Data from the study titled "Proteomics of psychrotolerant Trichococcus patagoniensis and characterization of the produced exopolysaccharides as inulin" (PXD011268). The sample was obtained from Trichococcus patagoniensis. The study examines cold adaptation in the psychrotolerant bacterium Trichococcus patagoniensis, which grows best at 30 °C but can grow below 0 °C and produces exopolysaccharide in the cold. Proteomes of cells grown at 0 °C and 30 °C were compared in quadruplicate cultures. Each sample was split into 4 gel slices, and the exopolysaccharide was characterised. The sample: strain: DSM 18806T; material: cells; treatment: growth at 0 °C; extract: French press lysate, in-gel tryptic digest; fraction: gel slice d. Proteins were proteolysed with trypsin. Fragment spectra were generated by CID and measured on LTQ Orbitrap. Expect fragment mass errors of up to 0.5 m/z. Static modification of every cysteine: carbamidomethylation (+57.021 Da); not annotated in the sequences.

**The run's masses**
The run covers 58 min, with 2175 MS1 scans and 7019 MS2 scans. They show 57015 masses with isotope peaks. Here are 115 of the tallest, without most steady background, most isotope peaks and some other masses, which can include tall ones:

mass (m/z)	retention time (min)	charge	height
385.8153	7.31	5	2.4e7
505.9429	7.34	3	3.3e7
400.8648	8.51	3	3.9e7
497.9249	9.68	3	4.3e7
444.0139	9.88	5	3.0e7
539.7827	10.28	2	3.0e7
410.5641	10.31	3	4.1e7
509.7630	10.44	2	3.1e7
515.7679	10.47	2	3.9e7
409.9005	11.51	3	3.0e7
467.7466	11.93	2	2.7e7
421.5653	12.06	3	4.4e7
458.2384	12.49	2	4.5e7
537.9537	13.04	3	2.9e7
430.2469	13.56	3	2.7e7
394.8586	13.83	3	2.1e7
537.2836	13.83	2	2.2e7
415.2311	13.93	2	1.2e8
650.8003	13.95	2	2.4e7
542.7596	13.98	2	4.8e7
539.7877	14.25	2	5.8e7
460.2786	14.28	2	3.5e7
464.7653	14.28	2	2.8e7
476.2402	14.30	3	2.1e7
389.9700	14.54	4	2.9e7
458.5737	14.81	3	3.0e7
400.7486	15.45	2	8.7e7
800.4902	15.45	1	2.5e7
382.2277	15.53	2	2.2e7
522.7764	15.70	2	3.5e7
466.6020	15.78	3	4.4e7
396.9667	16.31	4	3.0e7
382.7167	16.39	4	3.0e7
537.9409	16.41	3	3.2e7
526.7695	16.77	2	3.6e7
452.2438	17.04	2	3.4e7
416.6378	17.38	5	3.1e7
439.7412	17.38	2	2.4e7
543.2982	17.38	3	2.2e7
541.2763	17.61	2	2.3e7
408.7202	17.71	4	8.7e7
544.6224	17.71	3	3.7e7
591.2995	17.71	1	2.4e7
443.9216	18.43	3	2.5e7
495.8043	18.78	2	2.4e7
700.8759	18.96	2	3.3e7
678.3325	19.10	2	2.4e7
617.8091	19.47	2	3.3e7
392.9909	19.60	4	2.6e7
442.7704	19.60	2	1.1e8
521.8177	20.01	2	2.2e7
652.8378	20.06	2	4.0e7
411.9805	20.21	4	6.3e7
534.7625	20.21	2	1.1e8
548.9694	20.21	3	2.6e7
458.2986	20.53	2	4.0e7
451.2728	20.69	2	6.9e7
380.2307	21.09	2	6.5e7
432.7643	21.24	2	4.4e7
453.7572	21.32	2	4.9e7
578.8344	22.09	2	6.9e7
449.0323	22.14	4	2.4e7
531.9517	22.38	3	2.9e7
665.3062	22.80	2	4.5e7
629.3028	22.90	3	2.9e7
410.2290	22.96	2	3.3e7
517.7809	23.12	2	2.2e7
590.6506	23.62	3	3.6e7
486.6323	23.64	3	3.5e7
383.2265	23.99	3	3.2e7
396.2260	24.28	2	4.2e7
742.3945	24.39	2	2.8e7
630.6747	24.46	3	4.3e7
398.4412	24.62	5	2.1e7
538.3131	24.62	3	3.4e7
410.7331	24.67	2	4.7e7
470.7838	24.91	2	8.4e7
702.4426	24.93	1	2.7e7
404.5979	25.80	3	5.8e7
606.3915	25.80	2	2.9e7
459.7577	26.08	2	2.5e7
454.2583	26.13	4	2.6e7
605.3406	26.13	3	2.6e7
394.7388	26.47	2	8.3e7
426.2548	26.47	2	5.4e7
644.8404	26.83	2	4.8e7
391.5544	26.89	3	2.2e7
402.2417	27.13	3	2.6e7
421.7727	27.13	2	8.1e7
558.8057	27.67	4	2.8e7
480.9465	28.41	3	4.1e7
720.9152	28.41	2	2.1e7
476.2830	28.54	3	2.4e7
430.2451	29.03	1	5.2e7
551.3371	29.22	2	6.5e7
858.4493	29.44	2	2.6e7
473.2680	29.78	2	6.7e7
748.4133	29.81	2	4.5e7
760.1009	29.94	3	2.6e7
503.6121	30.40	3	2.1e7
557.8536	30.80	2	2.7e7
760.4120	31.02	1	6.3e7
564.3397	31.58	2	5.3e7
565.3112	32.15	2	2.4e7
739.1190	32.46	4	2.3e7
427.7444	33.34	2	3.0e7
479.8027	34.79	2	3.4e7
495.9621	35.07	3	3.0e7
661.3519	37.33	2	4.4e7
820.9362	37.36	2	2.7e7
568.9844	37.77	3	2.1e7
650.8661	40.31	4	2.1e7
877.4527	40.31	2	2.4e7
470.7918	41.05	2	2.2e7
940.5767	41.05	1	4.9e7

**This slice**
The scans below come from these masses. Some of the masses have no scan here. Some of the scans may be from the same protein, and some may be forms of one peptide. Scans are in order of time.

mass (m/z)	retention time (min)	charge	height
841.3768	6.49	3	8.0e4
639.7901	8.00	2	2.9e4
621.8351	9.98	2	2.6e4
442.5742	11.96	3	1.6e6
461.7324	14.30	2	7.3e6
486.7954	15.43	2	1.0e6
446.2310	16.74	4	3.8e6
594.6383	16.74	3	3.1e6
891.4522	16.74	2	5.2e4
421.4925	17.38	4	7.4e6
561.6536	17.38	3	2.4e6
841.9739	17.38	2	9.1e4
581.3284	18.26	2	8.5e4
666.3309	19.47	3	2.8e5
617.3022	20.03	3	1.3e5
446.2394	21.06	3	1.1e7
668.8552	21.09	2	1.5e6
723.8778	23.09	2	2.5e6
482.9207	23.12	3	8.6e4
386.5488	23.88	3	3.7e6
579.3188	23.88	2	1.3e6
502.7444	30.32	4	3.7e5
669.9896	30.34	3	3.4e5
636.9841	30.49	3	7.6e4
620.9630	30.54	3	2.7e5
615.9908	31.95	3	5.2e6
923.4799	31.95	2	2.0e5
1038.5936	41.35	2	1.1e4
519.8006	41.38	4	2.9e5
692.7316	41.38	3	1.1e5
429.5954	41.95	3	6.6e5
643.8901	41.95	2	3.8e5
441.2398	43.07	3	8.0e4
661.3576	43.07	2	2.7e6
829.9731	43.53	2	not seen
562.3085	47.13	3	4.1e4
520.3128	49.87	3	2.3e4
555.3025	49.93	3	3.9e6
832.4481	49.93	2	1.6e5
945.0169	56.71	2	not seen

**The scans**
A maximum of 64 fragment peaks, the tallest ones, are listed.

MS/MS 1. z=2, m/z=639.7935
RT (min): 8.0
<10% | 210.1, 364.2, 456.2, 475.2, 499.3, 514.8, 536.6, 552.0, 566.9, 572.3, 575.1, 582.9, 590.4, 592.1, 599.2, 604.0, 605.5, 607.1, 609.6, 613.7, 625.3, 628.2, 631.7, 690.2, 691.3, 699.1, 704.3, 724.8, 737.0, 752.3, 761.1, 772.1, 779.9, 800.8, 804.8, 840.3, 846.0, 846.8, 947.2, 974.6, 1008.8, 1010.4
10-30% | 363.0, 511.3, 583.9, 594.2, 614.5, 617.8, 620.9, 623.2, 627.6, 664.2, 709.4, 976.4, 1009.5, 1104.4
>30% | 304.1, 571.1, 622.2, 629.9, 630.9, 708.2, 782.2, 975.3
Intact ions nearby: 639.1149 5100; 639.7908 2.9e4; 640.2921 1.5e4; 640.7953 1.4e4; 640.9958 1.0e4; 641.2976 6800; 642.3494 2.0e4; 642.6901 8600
Putative peptide: unidentified

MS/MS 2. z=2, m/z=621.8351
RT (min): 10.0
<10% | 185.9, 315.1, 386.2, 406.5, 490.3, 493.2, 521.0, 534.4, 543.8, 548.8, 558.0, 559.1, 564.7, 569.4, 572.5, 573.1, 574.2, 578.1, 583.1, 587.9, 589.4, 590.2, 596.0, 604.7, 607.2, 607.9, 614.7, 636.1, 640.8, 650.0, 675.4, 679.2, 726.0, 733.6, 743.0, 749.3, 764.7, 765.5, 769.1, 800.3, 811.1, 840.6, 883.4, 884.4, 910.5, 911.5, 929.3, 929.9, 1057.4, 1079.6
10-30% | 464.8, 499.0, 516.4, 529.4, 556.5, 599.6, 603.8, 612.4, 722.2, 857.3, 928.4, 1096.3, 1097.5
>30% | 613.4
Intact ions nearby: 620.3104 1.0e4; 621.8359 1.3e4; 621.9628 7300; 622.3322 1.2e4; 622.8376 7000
Putative peptide: NAEANNIRNVK
Match probability: 0.99
Competing matches: none
Annotated peaks:
185.9,b2
315.1,b3 or y5++
386.2,b4
464.8,y8++
499.0,b9++ or y4-NH3
516.4,y4
529.4,y9++
564.7,y10++
857.3,y7
883.4,b8
911.5,y8-NH3
928.4,y8
929.3,y8 iso1
1057.4,y9
1096.3,b10
1097.5,b10 iso1

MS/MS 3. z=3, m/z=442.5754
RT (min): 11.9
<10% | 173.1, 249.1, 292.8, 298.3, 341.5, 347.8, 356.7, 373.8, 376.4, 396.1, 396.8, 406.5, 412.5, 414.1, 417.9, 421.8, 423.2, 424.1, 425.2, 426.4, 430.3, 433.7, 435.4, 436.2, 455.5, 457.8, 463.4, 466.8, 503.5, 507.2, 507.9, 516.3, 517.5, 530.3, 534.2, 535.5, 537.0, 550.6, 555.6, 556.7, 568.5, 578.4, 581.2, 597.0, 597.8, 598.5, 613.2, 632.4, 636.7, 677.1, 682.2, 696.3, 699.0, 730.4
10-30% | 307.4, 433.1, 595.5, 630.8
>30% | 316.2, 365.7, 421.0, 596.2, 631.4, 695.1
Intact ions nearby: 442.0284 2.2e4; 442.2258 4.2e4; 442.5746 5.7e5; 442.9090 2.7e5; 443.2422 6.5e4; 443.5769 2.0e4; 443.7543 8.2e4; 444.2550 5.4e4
Putative peptide: HESLEVPASKTK
Match probability: 0.99
Competing matches: none
Annotated peaks:
307.4,y6-H2O++ or y6-NH3++
316.2,y6++
365.7,y7++
430.3,y8++
530.3,y10++
534.2,y5
596.2,b5
631.4,y6
632.4,y6 iso1
695.1,b6
696.3,b6 iso1

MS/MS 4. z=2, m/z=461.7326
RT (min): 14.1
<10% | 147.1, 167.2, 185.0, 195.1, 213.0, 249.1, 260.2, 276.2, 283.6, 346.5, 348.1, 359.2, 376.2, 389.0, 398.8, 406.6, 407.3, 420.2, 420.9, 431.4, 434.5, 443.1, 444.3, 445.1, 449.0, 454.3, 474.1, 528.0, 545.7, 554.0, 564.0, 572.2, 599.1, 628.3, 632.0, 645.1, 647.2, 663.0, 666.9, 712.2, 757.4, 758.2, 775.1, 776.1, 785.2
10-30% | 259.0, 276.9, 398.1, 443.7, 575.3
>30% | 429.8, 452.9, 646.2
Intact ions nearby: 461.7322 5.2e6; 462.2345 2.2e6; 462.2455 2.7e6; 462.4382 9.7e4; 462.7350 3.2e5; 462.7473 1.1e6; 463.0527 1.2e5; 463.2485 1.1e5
Putative peptide: M(ox)EATDVIK
Match probability: 0.99
Competing matches: none
Annotated peaks:
147.1,y1
249.1,a2
259.0,b2-H2O
276.9,b2
348.1,b3
359.2,y3
449.0,b4
452.9,p-H2O++
474.1,y4
564.0,b5
575.3,y5
645.1,b6-H2O
646.2,y6
647.2,y6 iso1
663.0,b6
757.4,y7-H2O
775.1,y7
776.1,b7

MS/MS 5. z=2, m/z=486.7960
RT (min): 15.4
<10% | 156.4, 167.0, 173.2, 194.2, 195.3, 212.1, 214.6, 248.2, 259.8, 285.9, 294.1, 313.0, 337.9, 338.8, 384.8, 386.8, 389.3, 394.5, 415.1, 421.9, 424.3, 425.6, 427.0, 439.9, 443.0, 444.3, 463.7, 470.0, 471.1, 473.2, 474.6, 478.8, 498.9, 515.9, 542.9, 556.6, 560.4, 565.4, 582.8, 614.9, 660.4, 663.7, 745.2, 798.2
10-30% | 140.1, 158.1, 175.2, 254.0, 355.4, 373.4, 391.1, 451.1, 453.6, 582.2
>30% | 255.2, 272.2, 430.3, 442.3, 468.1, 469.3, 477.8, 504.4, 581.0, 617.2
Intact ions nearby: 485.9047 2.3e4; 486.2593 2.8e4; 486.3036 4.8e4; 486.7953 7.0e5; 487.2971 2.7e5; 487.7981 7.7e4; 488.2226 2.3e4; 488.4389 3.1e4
Putative peptide: LNKILSER
Match probability: 0.90
Competing matches: none
Annotated peaks:
158.1,y1-NH3
175.2,y1
373.4,y6++
391.1,y3
430.3,y7++
451.1,b4-H2O
469.3,b4
477.8,p-H2O++
504.4,y4
565.4,b5-NH3
617.2,y5
745.2,y6

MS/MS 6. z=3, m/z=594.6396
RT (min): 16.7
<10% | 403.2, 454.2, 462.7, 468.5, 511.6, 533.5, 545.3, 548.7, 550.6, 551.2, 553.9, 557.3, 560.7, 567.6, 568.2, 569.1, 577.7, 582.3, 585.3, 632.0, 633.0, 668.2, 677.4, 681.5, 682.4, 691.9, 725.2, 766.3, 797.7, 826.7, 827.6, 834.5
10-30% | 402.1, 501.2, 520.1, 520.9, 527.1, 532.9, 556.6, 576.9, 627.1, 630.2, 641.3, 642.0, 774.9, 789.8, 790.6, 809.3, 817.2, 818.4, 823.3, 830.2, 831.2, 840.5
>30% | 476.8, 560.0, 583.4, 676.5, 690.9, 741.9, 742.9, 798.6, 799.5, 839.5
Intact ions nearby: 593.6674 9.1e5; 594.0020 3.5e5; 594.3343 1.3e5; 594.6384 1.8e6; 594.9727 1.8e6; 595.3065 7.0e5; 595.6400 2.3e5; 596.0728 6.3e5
Putative peptide: NANMVRHESLEVPASK
Match probability: 0.99
Competing matches: none
Annotated peaks:
402.1,y4
403.2,y4 iso1
476.8,b8++
501.2,y5
520.1,b9++
548.7,y10++
576.9,b10++
627.1,y11++
630.2,y6
641.3,b11++
676.5,y12++
690.9,b12++
741.9,y13++
774.9,b14++
798.6,y14++
818.4,b15++
823.3,b7
830.2,y8
831.2,y8 iso1
834.5,y15++

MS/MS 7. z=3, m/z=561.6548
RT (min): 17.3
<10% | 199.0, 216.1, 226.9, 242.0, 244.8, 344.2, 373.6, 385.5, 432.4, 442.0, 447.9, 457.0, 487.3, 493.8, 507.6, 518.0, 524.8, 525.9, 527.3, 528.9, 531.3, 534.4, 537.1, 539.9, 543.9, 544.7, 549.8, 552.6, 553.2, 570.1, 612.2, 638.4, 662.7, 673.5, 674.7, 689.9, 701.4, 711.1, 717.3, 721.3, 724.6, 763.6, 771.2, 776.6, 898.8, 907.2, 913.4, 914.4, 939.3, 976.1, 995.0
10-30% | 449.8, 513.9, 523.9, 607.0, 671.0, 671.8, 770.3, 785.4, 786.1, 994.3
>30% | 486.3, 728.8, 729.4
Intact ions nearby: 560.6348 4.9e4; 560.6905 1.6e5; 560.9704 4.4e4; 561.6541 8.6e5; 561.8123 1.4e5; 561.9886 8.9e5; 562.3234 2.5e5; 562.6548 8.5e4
Putative peptide: ILDEVSKKPQIQER
Match probability: 0.99
Competing matches: none
Annotated peaks:
199.0,a2
226.9,b2
385.5,y6++
449.8,y7++
486.3,y12+++
513.9,y8++
523.9,y13+++
570.1,b5
607.0,y10++
671.8,y11++
728.8,y12++
770.3,y6
771.2,y6 iso1
785.4,b7 or y13++
913.4,b8
914.4,b8 iso1

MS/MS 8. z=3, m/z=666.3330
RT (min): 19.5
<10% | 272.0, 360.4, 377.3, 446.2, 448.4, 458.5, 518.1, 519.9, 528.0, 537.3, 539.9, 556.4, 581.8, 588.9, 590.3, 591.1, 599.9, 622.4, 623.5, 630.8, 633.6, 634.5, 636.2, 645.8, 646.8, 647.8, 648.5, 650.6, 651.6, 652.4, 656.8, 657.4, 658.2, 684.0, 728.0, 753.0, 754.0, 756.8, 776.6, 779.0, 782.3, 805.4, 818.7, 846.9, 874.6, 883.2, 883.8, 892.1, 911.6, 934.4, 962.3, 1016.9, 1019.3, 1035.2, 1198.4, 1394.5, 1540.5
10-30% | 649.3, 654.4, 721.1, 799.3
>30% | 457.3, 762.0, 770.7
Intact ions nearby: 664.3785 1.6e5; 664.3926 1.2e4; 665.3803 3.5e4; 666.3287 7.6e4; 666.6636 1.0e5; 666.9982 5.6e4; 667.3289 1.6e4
Putative peptide: NVKVYESNTYDQVPQGR
Match probability: 0.99
Competing matches: none
Annotated peaks:
457.3,y4
458.5,y4 iso1
518.1,b9++
556.4,y5
599.9,b10++
648.5,b11-H2O++
657.4,b11++
721.1,b12++
762.0,b13-H2O++
770.7,b13++
779.0,y13++
799.3,y7
934.4,b8
962.3,y8
1198.4,b10

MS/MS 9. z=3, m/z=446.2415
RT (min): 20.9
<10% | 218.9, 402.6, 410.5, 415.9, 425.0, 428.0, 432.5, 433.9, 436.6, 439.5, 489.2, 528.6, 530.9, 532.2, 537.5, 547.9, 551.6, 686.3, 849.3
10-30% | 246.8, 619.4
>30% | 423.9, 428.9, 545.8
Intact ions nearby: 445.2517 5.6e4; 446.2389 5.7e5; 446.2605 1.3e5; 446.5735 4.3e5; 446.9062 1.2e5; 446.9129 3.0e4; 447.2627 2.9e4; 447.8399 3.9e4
Putative peptide: VFLKYGPNNER
Match probability: 0.99
Competing matches: none
Annotated peaks:
246.8,b2
489.2,y8++
545.8,y9++
619.4,y10++
686.3,y6
849.3,y7

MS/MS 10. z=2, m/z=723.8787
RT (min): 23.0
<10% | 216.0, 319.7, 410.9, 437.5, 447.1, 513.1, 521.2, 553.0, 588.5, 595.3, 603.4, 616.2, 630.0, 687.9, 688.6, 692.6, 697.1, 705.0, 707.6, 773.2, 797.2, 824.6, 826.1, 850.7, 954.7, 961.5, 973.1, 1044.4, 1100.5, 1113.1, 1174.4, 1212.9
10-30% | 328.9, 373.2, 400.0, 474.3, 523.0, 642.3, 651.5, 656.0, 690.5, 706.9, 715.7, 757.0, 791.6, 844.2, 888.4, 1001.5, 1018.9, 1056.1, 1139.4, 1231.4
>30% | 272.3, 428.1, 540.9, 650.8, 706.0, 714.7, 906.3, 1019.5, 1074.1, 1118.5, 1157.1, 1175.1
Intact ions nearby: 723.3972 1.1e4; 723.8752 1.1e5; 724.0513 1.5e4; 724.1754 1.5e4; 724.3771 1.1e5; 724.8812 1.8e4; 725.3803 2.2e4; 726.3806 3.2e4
Putative peptide: SQLVIDTSETTPR
Match probability: 0.99
Competing matches: none
Annotated peaks:
216.0,b2
272.3,y2
328.9,b3
373.2,y3
400.0,a4
410.9,b4-NH3
428.1,b4
474.3,y4
513.1,a5
523.0,b5-H2O
540.9,b5
616.2,y11++
690.5,y6
714.7,p-H2O++
773.2,y7-H2O
844.2,b8
906.3,y8
1019.5,y9
1100.5,y10-H2O
1118.5,y10
1231.4,y11

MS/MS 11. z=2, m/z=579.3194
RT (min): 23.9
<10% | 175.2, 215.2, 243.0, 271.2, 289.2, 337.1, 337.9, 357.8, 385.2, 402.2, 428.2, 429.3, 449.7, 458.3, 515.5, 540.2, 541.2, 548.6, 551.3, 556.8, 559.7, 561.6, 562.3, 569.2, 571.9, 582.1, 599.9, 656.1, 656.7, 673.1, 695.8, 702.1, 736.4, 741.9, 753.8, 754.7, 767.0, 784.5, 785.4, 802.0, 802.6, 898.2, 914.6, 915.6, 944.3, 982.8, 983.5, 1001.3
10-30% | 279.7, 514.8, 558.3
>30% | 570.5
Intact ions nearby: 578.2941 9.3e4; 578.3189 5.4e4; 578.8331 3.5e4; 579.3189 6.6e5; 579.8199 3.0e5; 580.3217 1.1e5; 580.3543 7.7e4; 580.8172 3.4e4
Putative peptide: ELLEDIRNR
Match probability: 0.99
Competing matches: none
Annotated peaks:
243.0,b2
279.7,y4++
337.1,y5++
428.2,y3-NH3
429.3,y3-NH3 iso1
458.3,y7++
514.8,y8++
541.2,y4-NH3
558.3,y4
570.5,p-H2O++
784.5,y6-H2O
785.4,y6-NH3
983.5,b8

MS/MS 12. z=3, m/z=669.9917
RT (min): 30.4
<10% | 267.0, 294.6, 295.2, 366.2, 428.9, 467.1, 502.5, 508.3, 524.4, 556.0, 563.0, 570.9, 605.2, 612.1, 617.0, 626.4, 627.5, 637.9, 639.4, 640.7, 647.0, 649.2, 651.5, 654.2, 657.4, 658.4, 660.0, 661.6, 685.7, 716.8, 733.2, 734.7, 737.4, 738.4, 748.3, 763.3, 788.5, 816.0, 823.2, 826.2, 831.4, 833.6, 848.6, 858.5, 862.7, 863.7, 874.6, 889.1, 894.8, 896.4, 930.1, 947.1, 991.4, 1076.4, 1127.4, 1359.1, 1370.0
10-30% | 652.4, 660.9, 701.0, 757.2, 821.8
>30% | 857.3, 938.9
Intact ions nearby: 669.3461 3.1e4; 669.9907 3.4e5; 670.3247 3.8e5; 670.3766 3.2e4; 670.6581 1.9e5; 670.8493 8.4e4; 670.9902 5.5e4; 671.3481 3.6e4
Putative peptide: MYAEIFSGVEKDPADHAK
Match probability: 0.99
Competing matches: none
Annotated peaks:
295.2,b2
366.2,b3
701.0,y13++
737.4,b6-H2O
757.2,y14++
821.8,y15++
857.3,y16++
938.9,y17++

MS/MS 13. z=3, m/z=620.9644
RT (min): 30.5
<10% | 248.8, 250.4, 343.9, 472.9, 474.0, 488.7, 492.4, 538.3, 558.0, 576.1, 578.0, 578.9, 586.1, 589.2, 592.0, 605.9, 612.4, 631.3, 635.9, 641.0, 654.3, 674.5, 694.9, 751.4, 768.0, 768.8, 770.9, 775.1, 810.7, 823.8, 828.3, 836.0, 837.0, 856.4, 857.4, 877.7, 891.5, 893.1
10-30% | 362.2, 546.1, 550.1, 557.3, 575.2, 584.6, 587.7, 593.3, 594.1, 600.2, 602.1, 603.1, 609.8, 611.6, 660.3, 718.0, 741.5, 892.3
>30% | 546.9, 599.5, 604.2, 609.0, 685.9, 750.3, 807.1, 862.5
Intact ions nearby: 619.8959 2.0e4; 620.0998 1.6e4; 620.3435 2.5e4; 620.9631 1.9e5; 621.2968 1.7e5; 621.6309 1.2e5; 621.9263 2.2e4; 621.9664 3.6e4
Putative peptide: M(ox)TIEYDGGRYLGWQR
Match probability: 0.99
Competing matches: none
Annotated peaks:
362.2,b3
546.1,y4
546.9,y9++
602.1,b10++
604.2,y10++
654.3,b5
685.9,y11++
750.3,y12++
807.1,y13++

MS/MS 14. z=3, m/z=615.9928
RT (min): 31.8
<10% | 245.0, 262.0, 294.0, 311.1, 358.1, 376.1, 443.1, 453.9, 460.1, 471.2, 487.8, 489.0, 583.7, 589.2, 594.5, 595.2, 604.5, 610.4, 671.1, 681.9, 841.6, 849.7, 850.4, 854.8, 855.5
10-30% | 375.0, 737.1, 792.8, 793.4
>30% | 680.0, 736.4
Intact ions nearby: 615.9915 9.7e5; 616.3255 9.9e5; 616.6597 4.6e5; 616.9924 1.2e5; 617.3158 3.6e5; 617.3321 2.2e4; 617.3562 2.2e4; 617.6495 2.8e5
Putative peptide: M(ox)NLIPTVIEQSSRGER
Match probability: 0.90
Competing matches: none
Annotated peaks:
262.0,b2
358.1,b3-NH3
375.0,b3
376.1,b3 iso1
460.1,a4
471.2,b4-NH3
680.0,y12++
736.4,y13++
792.8,y14++
850.4,y15++

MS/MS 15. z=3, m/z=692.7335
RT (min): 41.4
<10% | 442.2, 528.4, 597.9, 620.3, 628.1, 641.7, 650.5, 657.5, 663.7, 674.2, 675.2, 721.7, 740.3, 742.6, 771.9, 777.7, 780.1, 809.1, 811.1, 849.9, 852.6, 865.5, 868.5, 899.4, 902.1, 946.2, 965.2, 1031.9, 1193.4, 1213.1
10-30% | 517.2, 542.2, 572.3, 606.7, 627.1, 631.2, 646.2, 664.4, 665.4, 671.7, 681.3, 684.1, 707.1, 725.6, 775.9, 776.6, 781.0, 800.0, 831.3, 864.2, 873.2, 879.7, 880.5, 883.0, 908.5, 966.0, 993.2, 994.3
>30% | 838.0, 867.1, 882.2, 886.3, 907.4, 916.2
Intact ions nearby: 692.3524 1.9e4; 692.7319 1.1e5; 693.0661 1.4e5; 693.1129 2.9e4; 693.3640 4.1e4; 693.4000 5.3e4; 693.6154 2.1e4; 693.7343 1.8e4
Putative peptide: ANKTLVKQSIESLFGVDVK
Match probability: 0.99
Competing matches: none
Annotated peaks:
517.2,y5
542.2,b10++
606.7,b11++
627.1,b6
628.1,b6 iso1
646.2,y6-H2O
650.5,b12++
664.4,y6
665.4,y6 iso1
707.1,b13++
725.6,y13++
780.1,b14++
800.0,b15-H2O++
809.1,b15++
831.3,y15++
864.2,y8
882.2,y16++
907.4,b17-NH3++ or b17-H2O++
916.2,b17++
946.2,y17++
965.2,b18++
993.2,y9
994.3,y9 iso1
1193.4,y11

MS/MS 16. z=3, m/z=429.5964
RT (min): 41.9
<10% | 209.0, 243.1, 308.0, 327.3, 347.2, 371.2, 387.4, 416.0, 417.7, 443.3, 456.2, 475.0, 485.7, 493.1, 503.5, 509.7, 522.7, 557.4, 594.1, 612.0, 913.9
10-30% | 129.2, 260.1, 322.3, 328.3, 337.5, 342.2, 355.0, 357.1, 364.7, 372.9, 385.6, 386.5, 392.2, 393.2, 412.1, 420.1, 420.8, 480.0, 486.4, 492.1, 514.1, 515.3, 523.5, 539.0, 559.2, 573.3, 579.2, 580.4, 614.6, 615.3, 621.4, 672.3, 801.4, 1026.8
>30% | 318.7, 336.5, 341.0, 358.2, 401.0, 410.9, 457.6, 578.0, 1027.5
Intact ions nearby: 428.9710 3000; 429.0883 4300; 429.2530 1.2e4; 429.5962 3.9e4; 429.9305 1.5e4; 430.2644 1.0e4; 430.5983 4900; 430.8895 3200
Putative peptide: SRSEVLELIKL
Match probability: 0.99
Competing matches: none
Annotated peaks:
243.1,y2-NH3
260.1,y2
336.5,b6++
364.7,y6++
392.2,b7-H2O++
401.0,b7++
457.6,b8++
486.4,y4
559.2,b5
615.3,y5
672.3,b6
801.4,b7
1027.5,b9

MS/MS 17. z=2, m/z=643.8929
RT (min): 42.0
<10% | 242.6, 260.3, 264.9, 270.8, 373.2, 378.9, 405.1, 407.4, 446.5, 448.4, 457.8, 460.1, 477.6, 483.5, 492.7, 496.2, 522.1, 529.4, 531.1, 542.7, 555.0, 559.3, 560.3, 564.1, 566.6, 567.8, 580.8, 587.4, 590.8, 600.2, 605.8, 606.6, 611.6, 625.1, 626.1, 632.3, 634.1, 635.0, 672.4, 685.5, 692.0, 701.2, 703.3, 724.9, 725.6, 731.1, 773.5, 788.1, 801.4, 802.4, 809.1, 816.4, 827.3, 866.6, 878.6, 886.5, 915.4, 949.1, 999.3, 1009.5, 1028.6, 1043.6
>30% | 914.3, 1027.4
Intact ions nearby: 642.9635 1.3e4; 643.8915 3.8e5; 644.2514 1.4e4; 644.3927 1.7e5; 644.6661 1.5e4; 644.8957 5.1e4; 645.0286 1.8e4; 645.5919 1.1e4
Same neutral mass as scan 16, at another charge and at about the same time. Shared peaks include scan 16's b7, b9 and y2.
Putative peptide: SRSEVLELIKL
Match probability: 0.99
Competing matches: none
Annotated peaks:
260.3,y2
460.1,b4
801.4,b7
802.4,b7 iso1
914.3,b8
915.4,b8 iso1
1009.5,b9-H2O
1027.4,b9
1028.6,b9 iso1

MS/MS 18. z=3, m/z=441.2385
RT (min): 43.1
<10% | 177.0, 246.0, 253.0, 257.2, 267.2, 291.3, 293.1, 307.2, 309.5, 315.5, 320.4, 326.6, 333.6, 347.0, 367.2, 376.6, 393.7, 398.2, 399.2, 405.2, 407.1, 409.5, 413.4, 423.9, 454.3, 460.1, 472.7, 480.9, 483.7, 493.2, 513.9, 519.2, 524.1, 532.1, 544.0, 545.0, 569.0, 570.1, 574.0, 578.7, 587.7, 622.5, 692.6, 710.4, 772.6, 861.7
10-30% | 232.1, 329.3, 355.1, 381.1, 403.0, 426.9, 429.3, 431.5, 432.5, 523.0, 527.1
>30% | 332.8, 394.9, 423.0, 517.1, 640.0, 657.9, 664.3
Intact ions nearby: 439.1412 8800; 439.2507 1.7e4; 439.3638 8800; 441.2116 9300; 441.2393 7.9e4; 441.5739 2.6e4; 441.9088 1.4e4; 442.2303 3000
Against scan 15, this peptide measures about 754.49 Da lighter. Shared peaks include scan 15's y5 and y6. Moved by the same mass, divided by the ion's charge: that scan's b14++ to 403.0 (b7++ here), b15++ to 431.5 (b8++ here).
Putative peptide: QSIESLFGVDVK
Match probability: 0.99
Competing matches: none
Annotated peaks:
246.0,y2
332.8,y6++
403.0,b7++
431.5,b8++
460.1,y4
517.1,y5
527.1,b5-H2O
664.3,y6

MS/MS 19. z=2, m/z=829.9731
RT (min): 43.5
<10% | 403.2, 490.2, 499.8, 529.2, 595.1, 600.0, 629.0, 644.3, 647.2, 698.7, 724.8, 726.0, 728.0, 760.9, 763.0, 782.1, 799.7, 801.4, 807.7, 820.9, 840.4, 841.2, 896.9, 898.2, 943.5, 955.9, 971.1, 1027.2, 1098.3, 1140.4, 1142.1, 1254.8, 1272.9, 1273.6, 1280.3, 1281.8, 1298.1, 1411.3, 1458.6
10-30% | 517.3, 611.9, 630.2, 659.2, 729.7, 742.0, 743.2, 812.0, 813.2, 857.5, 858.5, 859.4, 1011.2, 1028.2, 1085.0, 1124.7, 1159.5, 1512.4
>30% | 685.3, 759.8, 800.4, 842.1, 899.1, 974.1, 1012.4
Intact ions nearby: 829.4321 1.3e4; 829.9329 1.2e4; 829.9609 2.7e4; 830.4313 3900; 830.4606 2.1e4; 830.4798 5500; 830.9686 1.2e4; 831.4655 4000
Putative peptide: SLGQNFLVDPNILTK
Match probability: 0.90
Competing matches: none
Annotated peaks:
629.0,b6-H2O
630.2,b6-NH3
647.2,b6
685.3,y6
729.7,y13++
743.2,b7-NH3
782.1,y7-H2O
800.4,y7
801.4,y7 iso1
820.9,p-H2O++
841.2,b8-H2O
859.4,b8
899.1,y8
974.1,b9
1012.4,y9
1159.5,y10
1273.6,y11
1280.3,b12-H2O
1458.6,y13
1512.4,b14

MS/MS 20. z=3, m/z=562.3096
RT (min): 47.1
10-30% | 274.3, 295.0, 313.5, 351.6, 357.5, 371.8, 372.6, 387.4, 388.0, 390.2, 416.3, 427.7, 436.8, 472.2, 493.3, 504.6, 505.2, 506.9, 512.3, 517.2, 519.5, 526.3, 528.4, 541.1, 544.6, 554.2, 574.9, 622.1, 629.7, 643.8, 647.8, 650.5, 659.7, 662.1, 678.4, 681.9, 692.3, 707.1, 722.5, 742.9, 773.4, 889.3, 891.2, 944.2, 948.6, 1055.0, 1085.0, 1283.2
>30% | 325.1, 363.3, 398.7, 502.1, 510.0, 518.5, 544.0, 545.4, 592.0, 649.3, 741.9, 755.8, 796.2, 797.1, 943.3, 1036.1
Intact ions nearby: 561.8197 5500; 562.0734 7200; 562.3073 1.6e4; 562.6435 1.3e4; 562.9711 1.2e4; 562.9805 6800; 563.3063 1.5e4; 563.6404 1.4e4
Putative peptide: VKVTNEAFFFDLVR
Match probability: 0.99
Competing matches: none
Annotated peaks:
325.1,y5++
371.8,b7++
398.7,y6++
472.2,y7++
502.1,y4
518.5,b9++
592.0,b10++
629.7,y10++
649.3,y5
755.8,b13++
796.2,y6
797.1,y6 iso1
889.3,b8
943.3,y7
944.2,y7 iso1

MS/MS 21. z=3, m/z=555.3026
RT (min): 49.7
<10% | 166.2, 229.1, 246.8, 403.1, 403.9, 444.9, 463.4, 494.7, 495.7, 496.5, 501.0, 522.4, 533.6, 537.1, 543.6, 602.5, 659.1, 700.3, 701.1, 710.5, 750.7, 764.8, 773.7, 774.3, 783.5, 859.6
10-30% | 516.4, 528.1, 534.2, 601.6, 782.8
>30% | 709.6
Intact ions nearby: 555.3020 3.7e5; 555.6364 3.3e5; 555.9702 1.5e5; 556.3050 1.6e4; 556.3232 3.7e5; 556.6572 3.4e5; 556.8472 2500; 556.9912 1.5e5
Putative peptide: VM(ox)TDPIADFLTRIR
Match probability: 0.90
Competing matches: none
Annotated peaks:
403.1,y6++
516.4,y13-H2O+++
522.4,y13+++
601.6,y10++
659.1,y11++
709.6,y12++
782.8,y13++

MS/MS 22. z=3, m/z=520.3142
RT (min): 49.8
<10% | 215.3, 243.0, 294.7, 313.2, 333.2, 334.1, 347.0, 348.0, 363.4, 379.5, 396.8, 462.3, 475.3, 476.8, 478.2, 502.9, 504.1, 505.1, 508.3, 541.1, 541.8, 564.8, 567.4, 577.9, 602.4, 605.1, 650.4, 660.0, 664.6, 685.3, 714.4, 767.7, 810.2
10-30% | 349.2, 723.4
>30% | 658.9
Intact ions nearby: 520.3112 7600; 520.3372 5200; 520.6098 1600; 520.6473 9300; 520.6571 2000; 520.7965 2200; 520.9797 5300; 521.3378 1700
Putative peptide: LEIANILKAEGFIK
Match probability: 0.99
Competing matches: none
Annotated peaks:
243.0,b2
541.1,b5
602.4,y11++
658.9,y12++
714.4,y13-H2O++
723.4,y13++

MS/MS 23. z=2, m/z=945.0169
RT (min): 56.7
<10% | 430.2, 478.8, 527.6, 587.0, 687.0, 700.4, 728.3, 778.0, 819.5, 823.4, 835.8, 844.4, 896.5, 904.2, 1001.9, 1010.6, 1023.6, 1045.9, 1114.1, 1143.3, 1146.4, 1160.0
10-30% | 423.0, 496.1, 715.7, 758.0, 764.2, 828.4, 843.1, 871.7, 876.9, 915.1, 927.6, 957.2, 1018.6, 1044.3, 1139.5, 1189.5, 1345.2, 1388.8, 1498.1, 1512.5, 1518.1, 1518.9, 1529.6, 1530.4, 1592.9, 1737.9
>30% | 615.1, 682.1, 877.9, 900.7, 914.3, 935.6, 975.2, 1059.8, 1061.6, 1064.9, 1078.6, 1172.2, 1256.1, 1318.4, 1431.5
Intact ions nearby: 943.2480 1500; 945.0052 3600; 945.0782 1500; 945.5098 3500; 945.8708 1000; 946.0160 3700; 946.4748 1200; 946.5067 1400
Putative peptide: GEALSIEQFADLANALVK
Match probability: 0.99
Competing matches: none
Annotated peaks:
615.1,y6
682.1,b7-H2O
700.4,b7
728.3,y7
828.4,b8
843.1,y8
896.5,y9-H2O
914.3,y9
935.6,p-H2O++
957.2,b9-H2O
975.2,b9
1044.3,y10-NH3
1061.6,y10
1143.3,b11-H2O
1189.5,y11
1318.4,y12
1431.5,y13
1512.5,b15-H2O

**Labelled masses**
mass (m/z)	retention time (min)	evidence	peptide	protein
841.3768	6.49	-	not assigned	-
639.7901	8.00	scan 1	not assigned	-
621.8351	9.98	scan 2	NAEANNIRNVK	16S rRNA m(2)G 1207 methyltransferase (A0A2T5IJC3)
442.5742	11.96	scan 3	HESLEVPASKTK	rpsH
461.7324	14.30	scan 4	M(ox)EATDVIK	rplW
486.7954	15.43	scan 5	LNKILSER	clpP
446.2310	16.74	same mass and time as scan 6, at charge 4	NANMVRHESLEVPASK	rpsH
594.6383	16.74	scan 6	NANMVRHESLEVPASK	rpsH
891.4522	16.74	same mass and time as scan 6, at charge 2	NANMVRHESLEVPASK	rpsH
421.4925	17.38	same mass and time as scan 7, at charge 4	ILDEVSKKPQIQER	folE
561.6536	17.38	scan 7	ILDEVSKKPQIQER	folE
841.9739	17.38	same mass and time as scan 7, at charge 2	ILDEVSKKPQIQER	folE
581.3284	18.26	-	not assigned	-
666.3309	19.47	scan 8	NVKVYESNTYDQVPQGR	16S rRNA m(2)G 1207 methyltransferase (A0A2T5IJC3)
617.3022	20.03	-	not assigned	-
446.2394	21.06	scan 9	VFLKYGPNNER	rpsH
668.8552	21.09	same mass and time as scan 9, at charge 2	VFLKYGPNNER	rpsH
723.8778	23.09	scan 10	SQLVIDTSETTPR	UPF0042 nucleotide-binding protein (A0A2T5IME8)
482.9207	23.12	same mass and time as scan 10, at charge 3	SQLVIDTSETTPR	UPF0042 nucleotide-binding protein (A0A2T5IME8)
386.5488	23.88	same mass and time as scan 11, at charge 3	ELLEDIRNR	UPF0042 nucleotide-binding protein (A0A2T5IME8)
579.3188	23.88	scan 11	ELLEDIRNR	UPF0042 nucleotide-binding protein (A0A2T5IME8)
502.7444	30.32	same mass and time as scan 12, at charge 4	MYAEIFSGVEKDPADHAK	folE
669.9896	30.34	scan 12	MYAEIFSGVEKDPADHAK	folE
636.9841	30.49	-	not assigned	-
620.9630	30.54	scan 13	M(ox)TIEYDGGRYLGWQR	truA
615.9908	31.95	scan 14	M(ox)NLIPTVIEQSSRGER	clpP
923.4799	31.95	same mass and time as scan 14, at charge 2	M(ox)NLIPTVIEQSSRGER	clpP
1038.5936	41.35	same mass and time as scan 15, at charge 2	ANKTLVKQSIESLFGVDVK	rplW
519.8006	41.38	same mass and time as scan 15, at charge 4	ANKTLVKQSIESLFGVDVK	rplW
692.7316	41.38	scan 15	ANKTLVKQSIESLFGVDVK	rplW
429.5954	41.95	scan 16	SRSEVLELIKL	folE
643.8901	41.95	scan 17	SRSEVLELIKL	folE
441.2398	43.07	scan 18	QSIESLFGVDVK	rplW
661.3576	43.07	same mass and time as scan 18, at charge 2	QSIESLFGVDVK	rplW
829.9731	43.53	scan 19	SLGQNFLVDPNILTK	rsmA
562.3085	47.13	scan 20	VKVTNEAFFFDLVR	rsmA
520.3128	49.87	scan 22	LEIANILKAEGFIK	rpsH
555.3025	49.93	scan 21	VM(ox)TDPIADFLTRIR	rpsH
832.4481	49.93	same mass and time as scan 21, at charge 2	VM(ox)TDPIADFLTRIR	rpsH
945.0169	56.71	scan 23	GEALSIEQFADLANALVK	rsmA

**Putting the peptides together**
- Scans 2 and 8: 2 peptides of 16S rRNA m(2)G 1207 methyltransferase (C8U37_1114, A0A2T5IJC3). These scans cover residues 102-126 of its 202 residues.
- Scans 3, 6, 9, 21 and 22: 5 peptides of Small ribosomal subunit protein uS8 (rpsH, A0A2T5IPA9). These scans cover residues 2-47 and 62-72 of its 132 residues.
- Scans 4, 15 and 18: 3 peptides of Large ribosomal subunit protein uL23 (rplW, A0A2T5IPA0). These scans cover residues 1-8 and 33-51 of its 94 residues.
- Scans 5 and 14: 2 peptides of ATP-dependent Clp protease proteolytic subunit (clpP, A0A2T5IN87). These scans cover residues 1-16 and 150-157 of its 197 residues.
- Scans 7, 12, 16 and 17: 3 peptides of GTP cyclohydrolase 1 (folE, A0A2T5IQW0). These scans cover residues 36-53, 106-119 and 175-185 of its 185 residues.
- Scans 10 and 11: 2 peptides of UPF0042 nucleotide-binding protein (C8U37_106123, A0A2T5IME8). These scans cover residues 128-149 of its 296 residues.
- Scans 19, 20 and 23: 3 peptides of Ribosomal RNA small subunit methyltransferase A (rsmA, A0A2T5IPB5). These scans cover residues 30-44, 221-234 and 277-294 of its 299 residues.